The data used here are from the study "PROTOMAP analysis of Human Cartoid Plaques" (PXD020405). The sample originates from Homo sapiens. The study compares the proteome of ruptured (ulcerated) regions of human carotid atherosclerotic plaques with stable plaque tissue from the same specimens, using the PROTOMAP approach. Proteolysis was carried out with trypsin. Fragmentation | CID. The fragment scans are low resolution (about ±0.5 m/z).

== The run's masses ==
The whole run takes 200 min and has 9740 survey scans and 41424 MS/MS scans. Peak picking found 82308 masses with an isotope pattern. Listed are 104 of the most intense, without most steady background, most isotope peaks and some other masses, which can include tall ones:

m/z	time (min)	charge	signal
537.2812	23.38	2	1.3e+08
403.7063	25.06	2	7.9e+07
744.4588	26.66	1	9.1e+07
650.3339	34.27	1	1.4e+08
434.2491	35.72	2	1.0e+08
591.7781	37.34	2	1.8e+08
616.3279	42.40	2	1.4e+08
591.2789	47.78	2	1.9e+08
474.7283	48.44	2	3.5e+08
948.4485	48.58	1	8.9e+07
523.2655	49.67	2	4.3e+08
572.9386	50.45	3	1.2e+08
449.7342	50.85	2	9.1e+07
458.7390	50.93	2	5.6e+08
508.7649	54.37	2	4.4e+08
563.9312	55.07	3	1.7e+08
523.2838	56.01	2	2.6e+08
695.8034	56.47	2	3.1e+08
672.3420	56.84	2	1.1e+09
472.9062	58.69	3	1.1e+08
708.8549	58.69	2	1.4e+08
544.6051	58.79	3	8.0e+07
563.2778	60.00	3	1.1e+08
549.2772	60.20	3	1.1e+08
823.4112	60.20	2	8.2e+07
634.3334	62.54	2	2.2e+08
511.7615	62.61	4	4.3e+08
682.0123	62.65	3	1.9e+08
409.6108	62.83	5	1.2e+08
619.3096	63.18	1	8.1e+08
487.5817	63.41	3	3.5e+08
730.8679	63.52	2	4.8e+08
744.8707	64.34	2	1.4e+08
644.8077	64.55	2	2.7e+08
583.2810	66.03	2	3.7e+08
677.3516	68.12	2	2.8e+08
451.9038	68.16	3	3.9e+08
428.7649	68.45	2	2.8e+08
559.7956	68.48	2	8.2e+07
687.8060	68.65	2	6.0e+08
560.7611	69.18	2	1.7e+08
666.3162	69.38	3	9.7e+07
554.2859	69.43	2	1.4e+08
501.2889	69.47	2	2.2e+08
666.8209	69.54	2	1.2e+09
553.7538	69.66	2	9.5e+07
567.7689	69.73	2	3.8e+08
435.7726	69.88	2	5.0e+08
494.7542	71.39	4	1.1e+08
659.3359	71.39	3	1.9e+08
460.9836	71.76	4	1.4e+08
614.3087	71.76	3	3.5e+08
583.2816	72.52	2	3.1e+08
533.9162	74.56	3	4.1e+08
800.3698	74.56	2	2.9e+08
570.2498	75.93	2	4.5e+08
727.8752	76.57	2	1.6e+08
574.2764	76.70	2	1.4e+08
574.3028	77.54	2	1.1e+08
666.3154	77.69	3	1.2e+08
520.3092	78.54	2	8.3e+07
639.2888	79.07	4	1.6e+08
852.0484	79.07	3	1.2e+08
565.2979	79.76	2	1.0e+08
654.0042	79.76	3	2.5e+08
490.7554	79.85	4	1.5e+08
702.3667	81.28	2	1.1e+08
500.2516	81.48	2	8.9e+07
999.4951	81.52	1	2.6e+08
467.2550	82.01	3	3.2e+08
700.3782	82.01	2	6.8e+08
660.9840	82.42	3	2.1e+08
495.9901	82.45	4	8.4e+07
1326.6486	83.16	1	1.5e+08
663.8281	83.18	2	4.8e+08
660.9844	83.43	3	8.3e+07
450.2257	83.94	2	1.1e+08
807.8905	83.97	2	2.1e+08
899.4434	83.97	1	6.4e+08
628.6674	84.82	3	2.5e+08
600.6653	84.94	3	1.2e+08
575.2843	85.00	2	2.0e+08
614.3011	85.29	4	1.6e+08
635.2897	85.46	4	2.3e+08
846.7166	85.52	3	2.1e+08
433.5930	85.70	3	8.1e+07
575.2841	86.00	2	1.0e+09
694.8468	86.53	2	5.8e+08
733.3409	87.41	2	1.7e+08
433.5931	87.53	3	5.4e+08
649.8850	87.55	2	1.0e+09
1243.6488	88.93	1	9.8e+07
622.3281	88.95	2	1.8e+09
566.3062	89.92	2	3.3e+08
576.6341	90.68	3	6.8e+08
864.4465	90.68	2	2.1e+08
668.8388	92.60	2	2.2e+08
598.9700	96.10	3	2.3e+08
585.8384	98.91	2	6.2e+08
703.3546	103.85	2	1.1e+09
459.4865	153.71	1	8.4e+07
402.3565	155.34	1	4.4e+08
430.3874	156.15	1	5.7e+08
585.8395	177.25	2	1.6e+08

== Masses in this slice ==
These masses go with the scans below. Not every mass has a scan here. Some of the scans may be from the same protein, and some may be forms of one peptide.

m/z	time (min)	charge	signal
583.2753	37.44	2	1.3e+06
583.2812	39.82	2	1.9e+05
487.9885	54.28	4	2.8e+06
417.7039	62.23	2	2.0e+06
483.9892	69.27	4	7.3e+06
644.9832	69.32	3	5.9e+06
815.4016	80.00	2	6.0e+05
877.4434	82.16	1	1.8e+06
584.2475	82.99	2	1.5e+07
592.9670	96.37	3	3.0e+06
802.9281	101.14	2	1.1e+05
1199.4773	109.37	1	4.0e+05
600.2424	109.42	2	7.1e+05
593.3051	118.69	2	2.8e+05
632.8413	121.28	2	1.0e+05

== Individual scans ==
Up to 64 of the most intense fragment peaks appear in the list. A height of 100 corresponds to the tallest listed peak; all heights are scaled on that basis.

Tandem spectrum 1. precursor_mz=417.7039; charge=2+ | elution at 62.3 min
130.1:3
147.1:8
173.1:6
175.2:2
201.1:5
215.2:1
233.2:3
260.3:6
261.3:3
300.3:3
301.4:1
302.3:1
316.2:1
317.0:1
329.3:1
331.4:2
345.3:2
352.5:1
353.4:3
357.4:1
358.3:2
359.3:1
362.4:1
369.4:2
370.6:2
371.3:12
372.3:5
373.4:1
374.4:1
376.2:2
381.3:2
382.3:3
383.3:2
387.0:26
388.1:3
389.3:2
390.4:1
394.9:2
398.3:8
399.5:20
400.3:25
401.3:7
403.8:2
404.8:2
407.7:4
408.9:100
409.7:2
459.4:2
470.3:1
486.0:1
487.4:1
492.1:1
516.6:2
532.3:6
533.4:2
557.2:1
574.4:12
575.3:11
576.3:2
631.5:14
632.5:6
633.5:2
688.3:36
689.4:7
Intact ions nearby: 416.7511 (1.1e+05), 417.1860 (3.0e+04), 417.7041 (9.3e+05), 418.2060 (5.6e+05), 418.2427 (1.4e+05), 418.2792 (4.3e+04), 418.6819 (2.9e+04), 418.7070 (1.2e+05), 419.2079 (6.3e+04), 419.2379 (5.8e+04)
Annotated peaks: [(147.1, "y1 +K"), (260.3, "y2 +I"), (331.4, "y3 +A"), (574.4, "y5 +EN"), (353.4, "y6^2 +M"), (688.3, "b6"), (130.1, "y1-NH3"), (233.2, "a2"), (408.9, "p-H2O^2"), (689.4, "b6 13C")]
Assignment: EMENAIK (fair); alternatively GDEC[Carbamidomethyl]ILK (speculative)
The fragments do not clearly separate these candidates.
Source protein: Caveolae-associated protein 4 (CAVIN4, Q5BKX8), if the peptide is right

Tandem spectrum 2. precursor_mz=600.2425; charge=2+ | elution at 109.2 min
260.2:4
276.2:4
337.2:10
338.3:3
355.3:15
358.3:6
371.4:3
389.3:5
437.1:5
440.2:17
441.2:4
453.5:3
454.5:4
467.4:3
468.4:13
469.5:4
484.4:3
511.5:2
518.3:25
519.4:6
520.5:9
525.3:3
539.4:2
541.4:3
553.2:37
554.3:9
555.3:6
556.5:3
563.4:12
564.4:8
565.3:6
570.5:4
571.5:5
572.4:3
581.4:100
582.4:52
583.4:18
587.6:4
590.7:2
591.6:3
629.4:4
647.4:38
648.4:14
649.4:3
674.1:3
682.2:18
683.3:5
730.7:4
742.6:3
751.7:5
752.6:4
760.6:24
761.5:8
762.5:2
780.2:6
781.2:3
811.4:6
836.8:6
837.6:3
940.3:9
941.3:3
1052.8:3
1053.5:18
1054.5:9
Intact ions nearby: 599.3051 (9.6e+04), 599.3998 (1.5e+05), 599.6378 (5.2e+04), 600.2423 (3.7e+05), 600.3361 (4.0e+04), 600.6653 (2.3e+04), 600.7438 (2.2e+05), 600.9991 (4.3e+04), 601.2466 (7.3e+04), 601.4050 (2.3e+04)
Annotated peaks: [(260.2, "y2 +LK"), (389.3, "y3 +E"), (518.3, "y4 +E"), (647.4, "y5 +E"), (553.2, "b4"), (682.2, "b5 +E"), (811.4, "b6 +E"), (940.3, "b7 +E"), (1053.5, "b8 +L"), (629.4, "y5-H2O"), (519.4, "y4 13C"), (554.3, "b4 13C"), (648.4, "y5 13C"), (683.3, "b5 13C"), (941.3, "b7 13C"), (1054.5, "b8 13C")]
Assignment: M[Oxidation]EEM[Oxidation]EEELK (firm)
Source protein: E3 ubiquitin-protein ligase TRIM9 (TRIM9, Q9C026)

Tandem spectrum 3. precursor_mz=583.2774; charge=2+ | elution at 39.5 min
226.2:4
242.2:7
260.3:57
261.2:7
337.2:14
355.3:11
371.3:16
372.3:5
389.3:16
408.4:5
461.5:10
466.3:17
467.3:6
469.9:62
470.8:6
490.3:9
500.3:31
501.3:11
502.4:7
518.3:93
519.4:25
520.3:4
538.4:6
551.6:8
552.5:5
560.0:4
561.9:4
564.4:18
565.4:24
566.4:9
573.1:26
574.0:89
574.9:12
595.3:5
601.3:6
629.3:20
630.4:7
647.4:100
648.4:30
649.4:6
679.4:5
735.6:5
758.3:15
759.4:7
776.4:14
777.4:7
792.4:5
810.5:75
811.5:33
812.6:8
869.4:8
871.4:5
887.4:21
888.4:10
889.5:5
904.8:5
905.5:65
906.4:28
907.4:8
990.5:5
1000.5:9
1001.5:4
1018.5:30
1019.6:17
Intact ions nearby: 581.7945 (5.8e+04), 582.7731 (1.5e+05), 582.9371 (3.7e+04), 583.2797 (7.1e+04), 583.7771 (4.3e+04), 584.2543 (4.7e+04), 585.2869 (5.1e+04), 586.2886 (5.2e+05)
Annotated peaks: [(408.4, "y3 +FNK"), (629.3, "b5"), (758.3, "b6 +E"), (905.5, "b7 +F"), (776.4, "y6-H2O"), (1018.5, "y8-H2O"), (226.2, "b2-H2O"), (355.3, "b3-NH3"), (887.4, "b7-H2O"), (574.0, "p-H2O^2"), (630.4, "b5 13C"), (759.4, "b6 13C"), (906.4, "b7 13C")]
Assignment: [Formyl]-TNQEKEFNK (good); alternatively M[Oxidation]ELQEMQLK (speculative)
The fragments do not clearly separate these candidates.
Source protein: Kinesin-like protein KIF15 (KIF15, Q9NS87)

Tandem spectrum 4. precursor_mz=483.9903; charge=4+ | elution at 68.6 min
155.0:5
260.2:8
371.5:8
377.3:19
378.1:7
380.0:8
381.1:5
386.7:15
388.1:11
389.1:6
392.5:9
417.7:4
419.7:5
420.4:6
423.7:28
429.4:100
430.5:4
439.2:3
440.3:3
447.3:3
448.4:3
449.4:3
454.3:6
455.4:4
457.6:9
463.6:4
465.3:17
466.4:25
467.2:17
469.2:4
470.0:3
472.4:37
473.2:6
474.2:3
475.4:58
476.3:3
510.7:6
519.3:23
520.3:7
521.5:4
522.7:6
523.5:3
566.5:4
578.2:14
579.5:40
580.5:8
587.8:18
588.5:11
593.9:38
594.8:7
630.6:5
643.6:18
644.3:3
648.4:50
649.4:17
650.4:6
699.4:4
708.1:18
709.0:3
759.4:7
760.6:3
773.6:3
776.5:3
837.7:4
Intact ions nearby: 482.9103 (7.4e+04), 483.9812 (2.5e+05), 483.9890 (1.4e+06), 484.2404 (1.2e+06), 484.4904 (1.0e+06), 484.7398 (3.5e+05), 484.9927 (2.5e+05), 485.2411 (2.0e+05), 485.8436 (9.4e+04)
Annotated peaks: [(648.4, "y5"), (776.5, "y6 +Q"), (587.8, "y9^2 +EIR"), (392.5, "y9^3"), (475.4, "b4"), (579.5, "b9^2"), (429.4, "b10^3 +Q"), (472.4, "b11^3 +Q"), (476.3, "b4 13C"), (649.4, "y5 13C")]
Assignment: TDEERQEIRQQIEMK (fair)
Source protein: Phosphatase and actin regulator 3 (PHACTR3, Q96KR7), if the peptide is right

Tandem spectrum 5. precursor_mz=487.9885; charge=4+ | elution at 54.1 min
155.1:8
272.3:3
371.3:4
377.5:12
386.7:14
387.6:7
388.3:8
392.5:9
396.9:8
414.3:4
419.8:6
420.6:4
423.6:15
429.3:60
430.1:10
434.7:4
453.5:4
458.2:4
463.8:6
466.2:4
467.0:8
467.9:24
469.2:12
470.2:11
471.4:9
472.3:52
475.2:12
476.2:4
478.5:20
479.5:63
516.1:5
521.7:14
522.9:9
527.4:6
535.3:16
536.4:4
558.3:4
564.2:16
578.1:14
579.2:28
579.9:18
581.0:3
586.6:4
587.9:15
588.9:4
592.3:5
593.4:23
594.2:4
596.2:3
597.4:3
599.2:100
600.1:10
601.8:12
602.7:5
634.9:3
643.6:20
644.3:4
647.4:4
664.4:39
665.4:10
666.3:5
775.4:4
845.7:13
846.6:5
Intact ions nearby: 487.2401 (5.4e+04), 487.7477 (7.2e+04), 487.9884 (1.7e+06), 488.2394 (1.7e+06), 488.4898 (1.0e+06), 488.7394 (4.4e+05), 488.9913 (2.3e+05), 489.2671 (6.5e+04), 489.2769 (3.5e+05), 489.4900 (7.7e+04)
Annotated peaks: [(664.4, "y5"), (396.9, "y6^2 +Q"), (475.2, "b4"), (643.6, "b10^2"), (429.3, "b10^3"), (472.3, "b11^3 +Q"), (601.8, "b14^3 +IEM[Oxidation]"), (647.4, "y5-NH3"), (775.4, "y6-NH3"), (476.2, "b4 13C"), (665.4, "y5 13C")]
Assignment: TDEERQEIRQQIEM[Oxidation]K (fair)
Source protein: Phosphatase and actin regulator 3 (PHACTR3, Q96KR7), if the peptide is right

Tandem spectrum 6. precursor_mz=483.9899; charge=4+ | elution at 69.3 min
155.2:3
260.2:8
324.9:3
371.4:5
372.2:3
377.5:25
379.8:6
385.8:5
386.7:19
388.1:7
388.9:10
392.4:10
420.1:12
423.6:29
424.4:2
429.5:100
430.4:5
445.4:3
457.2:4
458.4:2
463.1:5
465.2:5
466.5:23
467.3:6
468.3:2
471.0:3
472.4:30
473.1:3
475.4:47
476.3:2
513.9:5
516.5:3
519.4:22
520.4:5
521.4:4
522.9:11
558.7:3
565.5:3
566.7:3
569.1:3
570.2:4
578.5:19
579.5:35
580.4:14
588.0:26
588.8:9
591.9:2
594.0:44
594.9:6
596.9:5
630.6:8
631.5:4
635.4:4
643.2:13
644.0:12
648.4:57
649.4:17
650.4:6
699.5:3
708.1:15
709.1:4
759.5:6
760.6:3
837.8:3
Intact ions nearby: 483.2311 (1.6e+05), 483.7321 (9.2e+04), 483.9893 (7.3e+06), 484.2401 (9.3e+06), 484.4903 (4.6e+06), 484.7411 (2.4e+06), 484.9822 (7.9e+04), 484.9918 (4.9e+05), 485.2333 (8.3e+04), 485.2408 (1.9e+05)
Annotated peaks: [(648.4, "y5"), (388.9, "y6^2 +Q"), (588.0, "y9^2 +EIR"), (392.4, "y9^3"), (475.4, "b4"), (579.5, "b9^2"), (429.5, "b10^3 +Q"), (476.3, "b4 13C"), (649.4, "y5 13C")]
Assignment: TDEERQEIRQQIEMK (good)
Source protein: Phosphatase and actin regulator 3 (PHACTR3, Q96KR7)

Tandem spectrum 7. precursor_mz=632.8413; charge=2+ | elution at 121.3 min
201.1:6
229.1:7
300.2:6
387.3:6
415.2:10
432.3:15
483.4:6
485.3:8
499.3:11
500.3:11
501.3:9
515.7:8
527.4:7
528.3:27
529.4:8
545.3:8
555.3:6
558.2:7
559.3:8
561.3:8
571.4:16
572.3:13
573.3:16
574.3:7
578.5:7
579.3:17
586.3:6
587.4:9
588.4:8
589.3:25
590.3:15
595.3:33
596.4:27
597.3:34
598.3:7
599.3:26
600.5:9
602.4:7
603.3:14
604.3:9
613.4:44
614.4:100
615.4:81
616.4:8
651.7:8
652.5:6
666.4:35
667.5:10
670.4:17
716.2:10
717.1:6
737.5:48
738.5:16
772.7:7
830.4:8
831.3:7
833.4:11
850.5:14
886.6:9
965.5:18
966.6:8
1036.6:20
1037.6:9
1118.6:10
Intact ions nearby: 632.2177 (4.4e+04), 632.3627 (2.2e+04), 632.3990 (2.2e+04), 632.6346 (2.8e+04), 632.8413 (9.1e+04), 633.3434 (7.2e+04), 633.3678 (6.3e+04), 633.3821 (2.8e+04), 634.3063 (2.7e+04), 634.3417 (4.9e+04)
Annotated peaks: [(432.3, "y4"), (595.3, "y5 +Y"), (666.4, "y6 +A"), (737.5, "y7 +A"), (850.5, "y8 +L"), (965.5, "y9 +D"), (483.4, "y9^2"), (1036.6, "y10 +A"), (229.1, "b2 +DL"), (300.2, "b3 +A"), (415.2, "b4 +D"), (528.3, "b5 +L"), (599.3, "b6 +A"), (670.4, "b7 +A"), (833.4, "b8 +Y"), (1118.6, "b11 +TAL"), (578.5, "y5-NH3"), (201.1, "a2"), (387.3, "a4"), (571.4, "a6"), (529.4, "b5 13C"), (600.5, "b6 13C"), (667.5, "y6 13C"), (738.5, "y7 13C"), (966.6, "y9 13C"), (1037.6, "y10 13C")]
Assignment: DLADLAAYTALK (firm)
Source protein: Laminin subunit alpha-5 (LAMA5, O15230)

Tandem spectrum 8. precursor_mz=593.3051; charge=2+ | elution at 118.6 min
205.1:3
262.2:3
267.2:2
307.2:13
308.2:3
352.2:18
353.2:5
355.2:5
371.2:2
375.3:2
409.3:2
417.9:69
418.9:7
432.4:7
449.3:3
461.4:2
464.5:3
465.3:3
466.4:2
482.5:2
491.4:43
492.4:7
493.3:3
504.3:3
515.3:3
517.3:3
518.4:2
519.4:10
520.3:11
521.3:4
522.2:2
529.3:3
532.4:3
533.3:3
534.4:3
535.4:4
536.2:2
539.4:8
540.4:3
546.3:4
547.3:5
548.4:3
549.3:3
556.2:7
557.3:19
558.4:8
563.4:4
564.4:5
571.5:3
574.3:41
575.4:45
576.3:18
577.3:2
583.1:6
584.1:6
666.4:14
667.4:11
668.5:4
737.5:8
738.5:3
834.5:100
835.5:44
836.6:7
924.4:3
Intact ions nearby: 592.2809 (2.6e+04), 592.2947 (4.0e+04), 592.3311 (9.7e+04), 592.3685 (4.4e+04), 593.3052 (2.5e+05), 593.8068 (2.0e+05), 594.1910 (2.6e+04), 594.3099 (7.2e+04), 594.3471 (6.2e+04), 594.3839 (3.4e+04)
Annotated peaks: [(262.2, "y2 +SR"), (375.3, "y3 +I"), (432.4, "y4 +G"), (519.4, "y5 +S"), (666.4, "y6 +F"), (737.5, "y7 +A"), (834.5, "y8 +P"), (417.9, "y8^2"), (491.4, "y9^2 +F"), (205.1, "b2 +FG"), (352.2, "b3 +F"), (449.3, "b4 +P"), (520.3, "b5 +A"), (924.4, "b9"), (353.2, "b3 13C"), (521.3, "b5 13C"), (738.5, "y7 13C"), (835.5, "y8 13C")]
Assignment: FGFPAFSGISR (firm)
Source protein: Biliverdin reductase A (BLVRA, P53004)

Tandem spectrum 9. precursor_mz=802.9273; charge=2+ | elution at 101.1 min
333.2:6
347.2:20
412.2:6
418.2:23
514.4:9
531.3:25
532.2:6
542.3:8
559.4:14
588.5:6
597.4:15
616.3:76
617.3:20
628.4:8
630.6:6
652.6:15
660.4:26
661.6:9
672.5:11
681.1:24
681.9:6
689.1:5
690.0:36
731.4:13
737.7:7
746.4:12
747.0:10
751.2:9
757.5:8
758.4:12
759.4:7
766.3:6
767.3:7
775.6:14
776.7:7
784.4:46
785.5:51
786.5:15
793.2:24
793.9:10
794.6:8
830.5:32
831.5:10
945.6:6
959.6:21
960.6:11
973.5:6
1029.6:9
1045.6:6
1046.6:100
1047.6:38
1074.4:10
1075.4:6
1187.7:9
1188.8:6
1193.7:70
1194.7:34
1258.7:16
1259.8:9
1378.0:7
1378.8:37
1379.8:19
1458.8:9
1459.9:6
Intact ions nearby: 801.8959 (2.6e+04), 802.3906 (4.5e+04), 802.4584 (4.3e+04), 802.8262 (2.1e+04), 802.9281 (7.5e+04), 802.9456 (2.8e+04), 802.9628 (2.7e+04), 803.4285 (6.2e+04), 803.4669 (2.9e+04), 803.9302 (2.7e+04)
Annotated peaks: [(347.2, "y3 +AEK"), (418.2, "y4 +A"), (531.3, "y5 +L"), (660.4, "y6 +E"), (830.5, "y7 +K[Acetyl]"), (959.6, "y8 +E"), (1046.6, "y9 +S"), (1193.7, "y10 +F"), (597.4, "y10^2"), (1378.8, "y12 +GQ"), (690.0, "y12^2"), (746.4, "y13^2 +L"), (412.2, "b4"), (559.4, "b5 +F"), (945.6, "b8 +SEK[Acetyl]"), (1187.7, "b10 +EL"), (1258.7, "b11 +A"), (1458.8, "b13 +AE"), (514.4, "y5-NH3"), (1029.6, "y9-NH3"), (588.5, "y10-H2O^2"), (681.1, "y12-H2O^2"), (542.3, "b5-NH3"), (628.4, "b6-H2O"), (757.5, "b7-H2O"), (758.4, "b7-NH3"), (793.9, "p-H2O^2"), (532.2, "y5 13C"), (759.4, "b7-NH3 13C"), (831.5, "y7 13C"), (960.6, "y8 13C"), (1047.6, "y9 13C"), (1188.8, "b10 13C"), (1194.7, "y10 13C"), (1259.8, "b11 13C"), (1379.8, "y12 13C"), (1459.9, "b13 13C")]
Assignment: LLGQFSEK[Acetyl]ELAAEK (good)
Source protein: Biliverdin reductase A (BLVRA, P53004)

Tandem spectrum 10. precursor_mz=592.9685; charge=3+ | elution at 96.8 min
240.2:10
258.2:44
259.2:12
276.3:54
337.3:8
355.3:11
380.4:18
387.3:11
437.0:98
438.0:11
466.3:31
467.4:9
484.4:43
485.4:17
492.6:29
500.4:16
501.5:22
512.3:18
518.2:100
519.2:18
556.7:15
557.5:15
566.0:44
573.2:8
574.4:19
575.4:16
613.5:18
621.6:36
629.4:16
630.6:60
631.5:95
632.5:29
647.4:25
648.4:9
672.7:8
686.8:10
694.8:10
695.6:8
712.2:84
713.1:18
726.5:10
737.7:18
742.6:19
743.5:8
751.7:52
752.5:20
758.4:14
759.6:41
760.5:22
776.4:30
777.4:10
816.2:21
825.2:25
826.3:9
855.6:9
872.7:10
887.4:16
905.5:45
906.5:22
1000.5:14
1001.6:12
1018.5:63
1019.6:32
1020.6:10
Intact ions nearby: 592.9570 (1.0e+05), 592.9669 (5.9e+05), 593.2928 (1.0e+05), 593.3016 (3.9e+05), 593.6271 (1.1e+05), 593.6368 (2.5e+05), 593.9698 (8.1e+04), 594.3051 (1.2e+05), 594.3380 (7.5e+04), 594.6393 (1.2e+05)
Annotated peaks: [(518.2, "y4"), (647.4, "y5 +E"), (631.5, "y10^2"), (629.4, "b5"), (566.0, "b9^2"), (630.6, "b10^2 +E"), (694.8, "b11^2 +K"), (758.4, "b12^2 +Q"), (816.2, "b13^2 +D"), (621.6, "b10-H2O^2"), (519.2, "y4 13C"), (648.4, "y5 13C")]
Assignment: RMIDLMEQLEKQDK (firm)
Source protein: Isoform 3 of Unconventional myosin-Va (MYO5A, Q9Y4I1-3)

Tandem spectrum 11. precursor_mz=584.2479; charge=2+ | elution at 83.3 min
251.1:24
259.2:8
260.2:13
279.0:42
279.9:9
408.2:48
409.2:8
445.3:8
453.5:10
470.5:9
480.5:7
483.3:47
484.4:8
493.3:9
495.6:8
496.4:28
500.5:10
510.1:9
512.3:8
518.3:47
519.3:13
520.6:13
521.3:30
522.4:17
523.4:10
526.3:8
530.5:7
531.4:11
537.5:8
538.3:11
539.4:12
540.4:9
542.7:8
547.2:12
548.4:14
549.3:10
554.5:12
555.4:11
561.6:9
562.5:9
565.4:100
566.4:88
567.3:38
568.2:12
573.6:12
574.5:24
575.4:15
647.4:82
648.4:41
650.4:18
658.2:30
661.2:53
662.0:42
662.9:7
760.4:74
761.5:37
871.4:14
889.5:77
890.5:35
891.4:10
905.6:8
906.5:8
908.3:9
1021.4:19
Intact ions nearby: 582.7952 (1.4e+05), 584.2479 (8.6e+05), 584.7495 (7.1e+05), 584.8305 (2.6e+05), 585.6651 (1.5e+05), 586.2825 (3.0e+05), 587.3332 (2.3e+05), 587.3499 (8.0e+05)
Compared with scan 2, this peptide measures about 31.99 Da lighter. Shared peaks include that scan's y2, y4 and y5. Shifted by that mass: that scan's b4 to 521.3, b5 to 650.4, b7 to 908.3, b8 to 1021.4.
Annotated peaks: [(260.2, "y2 +LK"), (518.3, "y4 +EE"), (647.4, "y5 +E"), (521.3, "b4"), (650.4, "b5 +E"), (908.3, "b7 +EE"), (1021.4, "b8 +L"), (445.3, "y7-H2O^2"), (519.3, "y4 13C"), (648.4, "y5 13C")]
Assignment: MEEMEEELK (good)
Source protein: E3 ubiquitin-protein ligase TRIM9 (TRIM9, Q9C026)

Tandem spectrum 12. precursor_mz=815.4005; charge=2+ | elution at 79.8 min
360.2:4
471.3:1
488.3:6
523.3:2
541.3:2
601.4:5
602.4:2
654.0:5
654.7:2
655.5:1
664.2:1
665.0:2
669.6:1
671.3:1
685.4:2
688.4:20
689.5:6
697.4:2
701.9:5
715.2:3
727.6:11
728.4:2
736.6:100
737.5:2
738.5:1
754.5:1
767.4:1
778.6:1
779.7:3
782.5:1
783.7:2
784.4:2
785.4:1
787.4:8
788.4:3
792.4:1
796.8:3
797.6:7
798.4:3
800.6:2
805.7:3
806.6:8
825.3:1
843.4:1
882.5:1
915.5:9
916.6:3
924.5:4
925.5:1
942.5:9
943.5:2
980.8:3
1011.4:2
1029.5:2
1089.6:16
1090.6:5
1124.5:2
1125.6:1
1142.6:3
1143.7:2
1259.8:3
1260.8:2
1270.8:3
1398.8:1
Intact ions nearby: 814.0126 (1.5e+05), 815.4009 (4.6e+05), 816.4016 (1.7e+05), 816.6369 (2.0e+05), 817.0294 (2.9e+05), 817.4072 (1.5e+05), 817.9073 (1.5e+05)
Annotated peaks: [(360.2, "y3 +QGR"), (488.3, "y4 +Q"), (601.4, "y5 +L"), (688.4, "y6 +S"), (787.4, "y7 +V"), (915.5, "y8 +Q"), (1089.6, "y9 +C[Propionamide]"), (1259.8, "y11 +GL"), (736.6, "y13^2 +PD"), (541.3, "b6"), (715.2, "b7 +C[Propionamide]"), (843.4, "b8 +Q"), (942.5, "b9 +V"), (1029.5, "b10 +S"), (1142.6, "b11 +L"), (1270.8, "b12 +Q"), (727.6, "y13-H2O^2"), (523.3, "b6-H2O"), (697.4, "b7-H2O"), (924.5, "b9-H2O"), (1124.5, "b11-H2O"), (806.6, "p-H2O^2"), (602.4, "y5 13C"), (689.5, "y6 13C"), (788.4, "y7 13C"), (916.6, "y8 13C"), (943.5, "b9 13C"), (1090.6, "y9 13C"), (1143.7, "b11 13C"), (1260.8, "y11 13C")]
Assignment: ASPDGLC[Propionamide]QVSLQQGR (good)
Source protein: Laminin subunit alpha-5 (LAMA5, O15230)

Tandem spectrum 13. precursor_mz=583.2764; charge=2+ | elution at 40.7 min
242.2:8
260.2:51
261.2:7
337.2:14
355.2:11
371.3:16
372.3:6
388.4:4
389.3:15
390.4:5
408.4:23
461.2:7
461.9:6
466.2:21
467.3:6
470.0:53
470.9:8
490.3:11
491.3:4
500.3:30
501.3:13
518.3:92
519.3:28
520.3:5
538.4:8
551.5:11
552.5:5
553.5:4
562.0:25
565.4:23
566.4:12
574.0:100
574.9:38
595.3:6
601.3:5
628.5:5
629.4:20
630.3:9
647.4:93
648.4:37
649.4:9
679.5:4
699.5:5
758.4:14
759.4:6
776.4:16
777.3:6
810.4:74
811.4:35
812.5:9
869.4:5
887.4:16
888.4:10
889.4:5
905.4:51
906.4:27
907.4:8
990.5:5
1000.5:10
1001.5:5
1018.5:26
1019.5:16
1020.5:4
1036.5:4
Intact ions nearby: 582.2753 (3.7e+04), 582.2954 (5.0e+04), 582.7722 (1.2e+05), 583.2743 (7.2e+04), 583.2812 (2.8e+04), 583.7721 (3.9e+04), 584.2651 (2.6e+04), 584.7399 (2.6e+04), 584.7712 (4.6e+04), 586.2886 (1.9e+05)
The same precursor as scan 3. Recurring here: that scan's b5, b6, b7 and y3.
Annotated peaks: [(408.4, "y3 +FNK"), (1036.5, "y8"), (629.4, "b5"), (758.4, "b6 +E"), (905.4, "b7 +F"), (776.4, "y6-H2O"), (1018.5, "y8-H2O"), (355.2, "b3-NH3"), (887.4, "b7-H2O"), (601.3, "a5"), (574.0, "p-H2O^2"), (630.3, "b5 13C"), (759.4, "b6 13C"), (906.4, "b7 13C")]
Assignment: [Formyl]-TNQEKEFNK (good); alternatively M[Oxidation]ELQEMQLK (speculative)
The fragments do not clearly separate these candidates.
Source protein: Kinesin-like protein KIF15 (KIF15, Q9NS87)

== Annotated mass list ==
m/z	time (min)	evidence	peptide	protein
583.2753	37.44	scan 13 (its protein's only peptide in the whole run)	[Formyl]-TNQEKEFNK	KIF15 (rests on one peptide)
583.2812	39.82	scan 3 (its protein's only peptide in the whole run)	[Formyl]-TNQEKEFNK	KIF15 (rests on one peptide)
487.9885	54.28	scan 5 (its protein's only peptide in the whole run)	TDEERQEIRQQIEM[Oxidation]K (uncertain)	PHACTR3, if the peptide is right (rests on one peptide)
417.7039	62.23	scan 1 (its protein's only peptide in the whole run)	EMENAIK (uncertain)	CAVIN4, if the peptide is right (rests on one peptide)
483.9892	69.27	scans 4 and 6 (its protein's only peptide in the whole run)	TDEERQEIRQQIEMK	PHACTR3 (rests on one peptide)
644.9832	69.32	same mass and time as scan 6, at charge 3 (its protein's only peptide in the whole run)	TDEERQEIRQQIEMK	PHACTR3 (rests on one peptide)
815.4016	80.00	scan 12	ASPDGLC[Propionamide]QVSLQQGR	LAMA5
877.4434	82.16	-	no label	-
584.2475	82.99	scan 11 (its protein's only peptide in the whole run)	MEEMEEELK	TRIM9 (rests on one peptide)
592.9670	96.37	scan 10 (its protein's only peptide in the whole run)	RMIDLMEQLEKQDK	MYO5A (rests on one peptide)
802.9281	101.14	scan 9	LLGQFSEK[Acetyl]ELAAEK	BLVRA
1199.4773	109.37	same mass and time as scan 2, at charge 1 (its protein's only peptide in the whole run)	M[Oxidation]EEM[Oxidation]EEELK	TRIM9 (rests on one peptide)
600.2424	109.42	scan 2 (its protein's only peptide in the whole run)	M[Oxidation]EEM[Oxidation]EEELK	TRIM9 (rests on one peptide)
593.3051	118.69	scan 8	FGFPAFSGISR	BLVRA
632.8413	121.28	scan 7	DLADLAAYTALK	LAMA5

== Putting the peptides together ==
- Scans 7 and 12: 2 peptides of Laminin subunit alpha-5 (LAMA5, O15230). These scans cover residues 2752-2763 and 3166-3180 of its 3695 residues.
- Scans 8 and 9: 2 peptides of Biliverdin reductase A (BLVRA, P53004). These scans cover residues 162-172 and 262-275 of its 296 residues.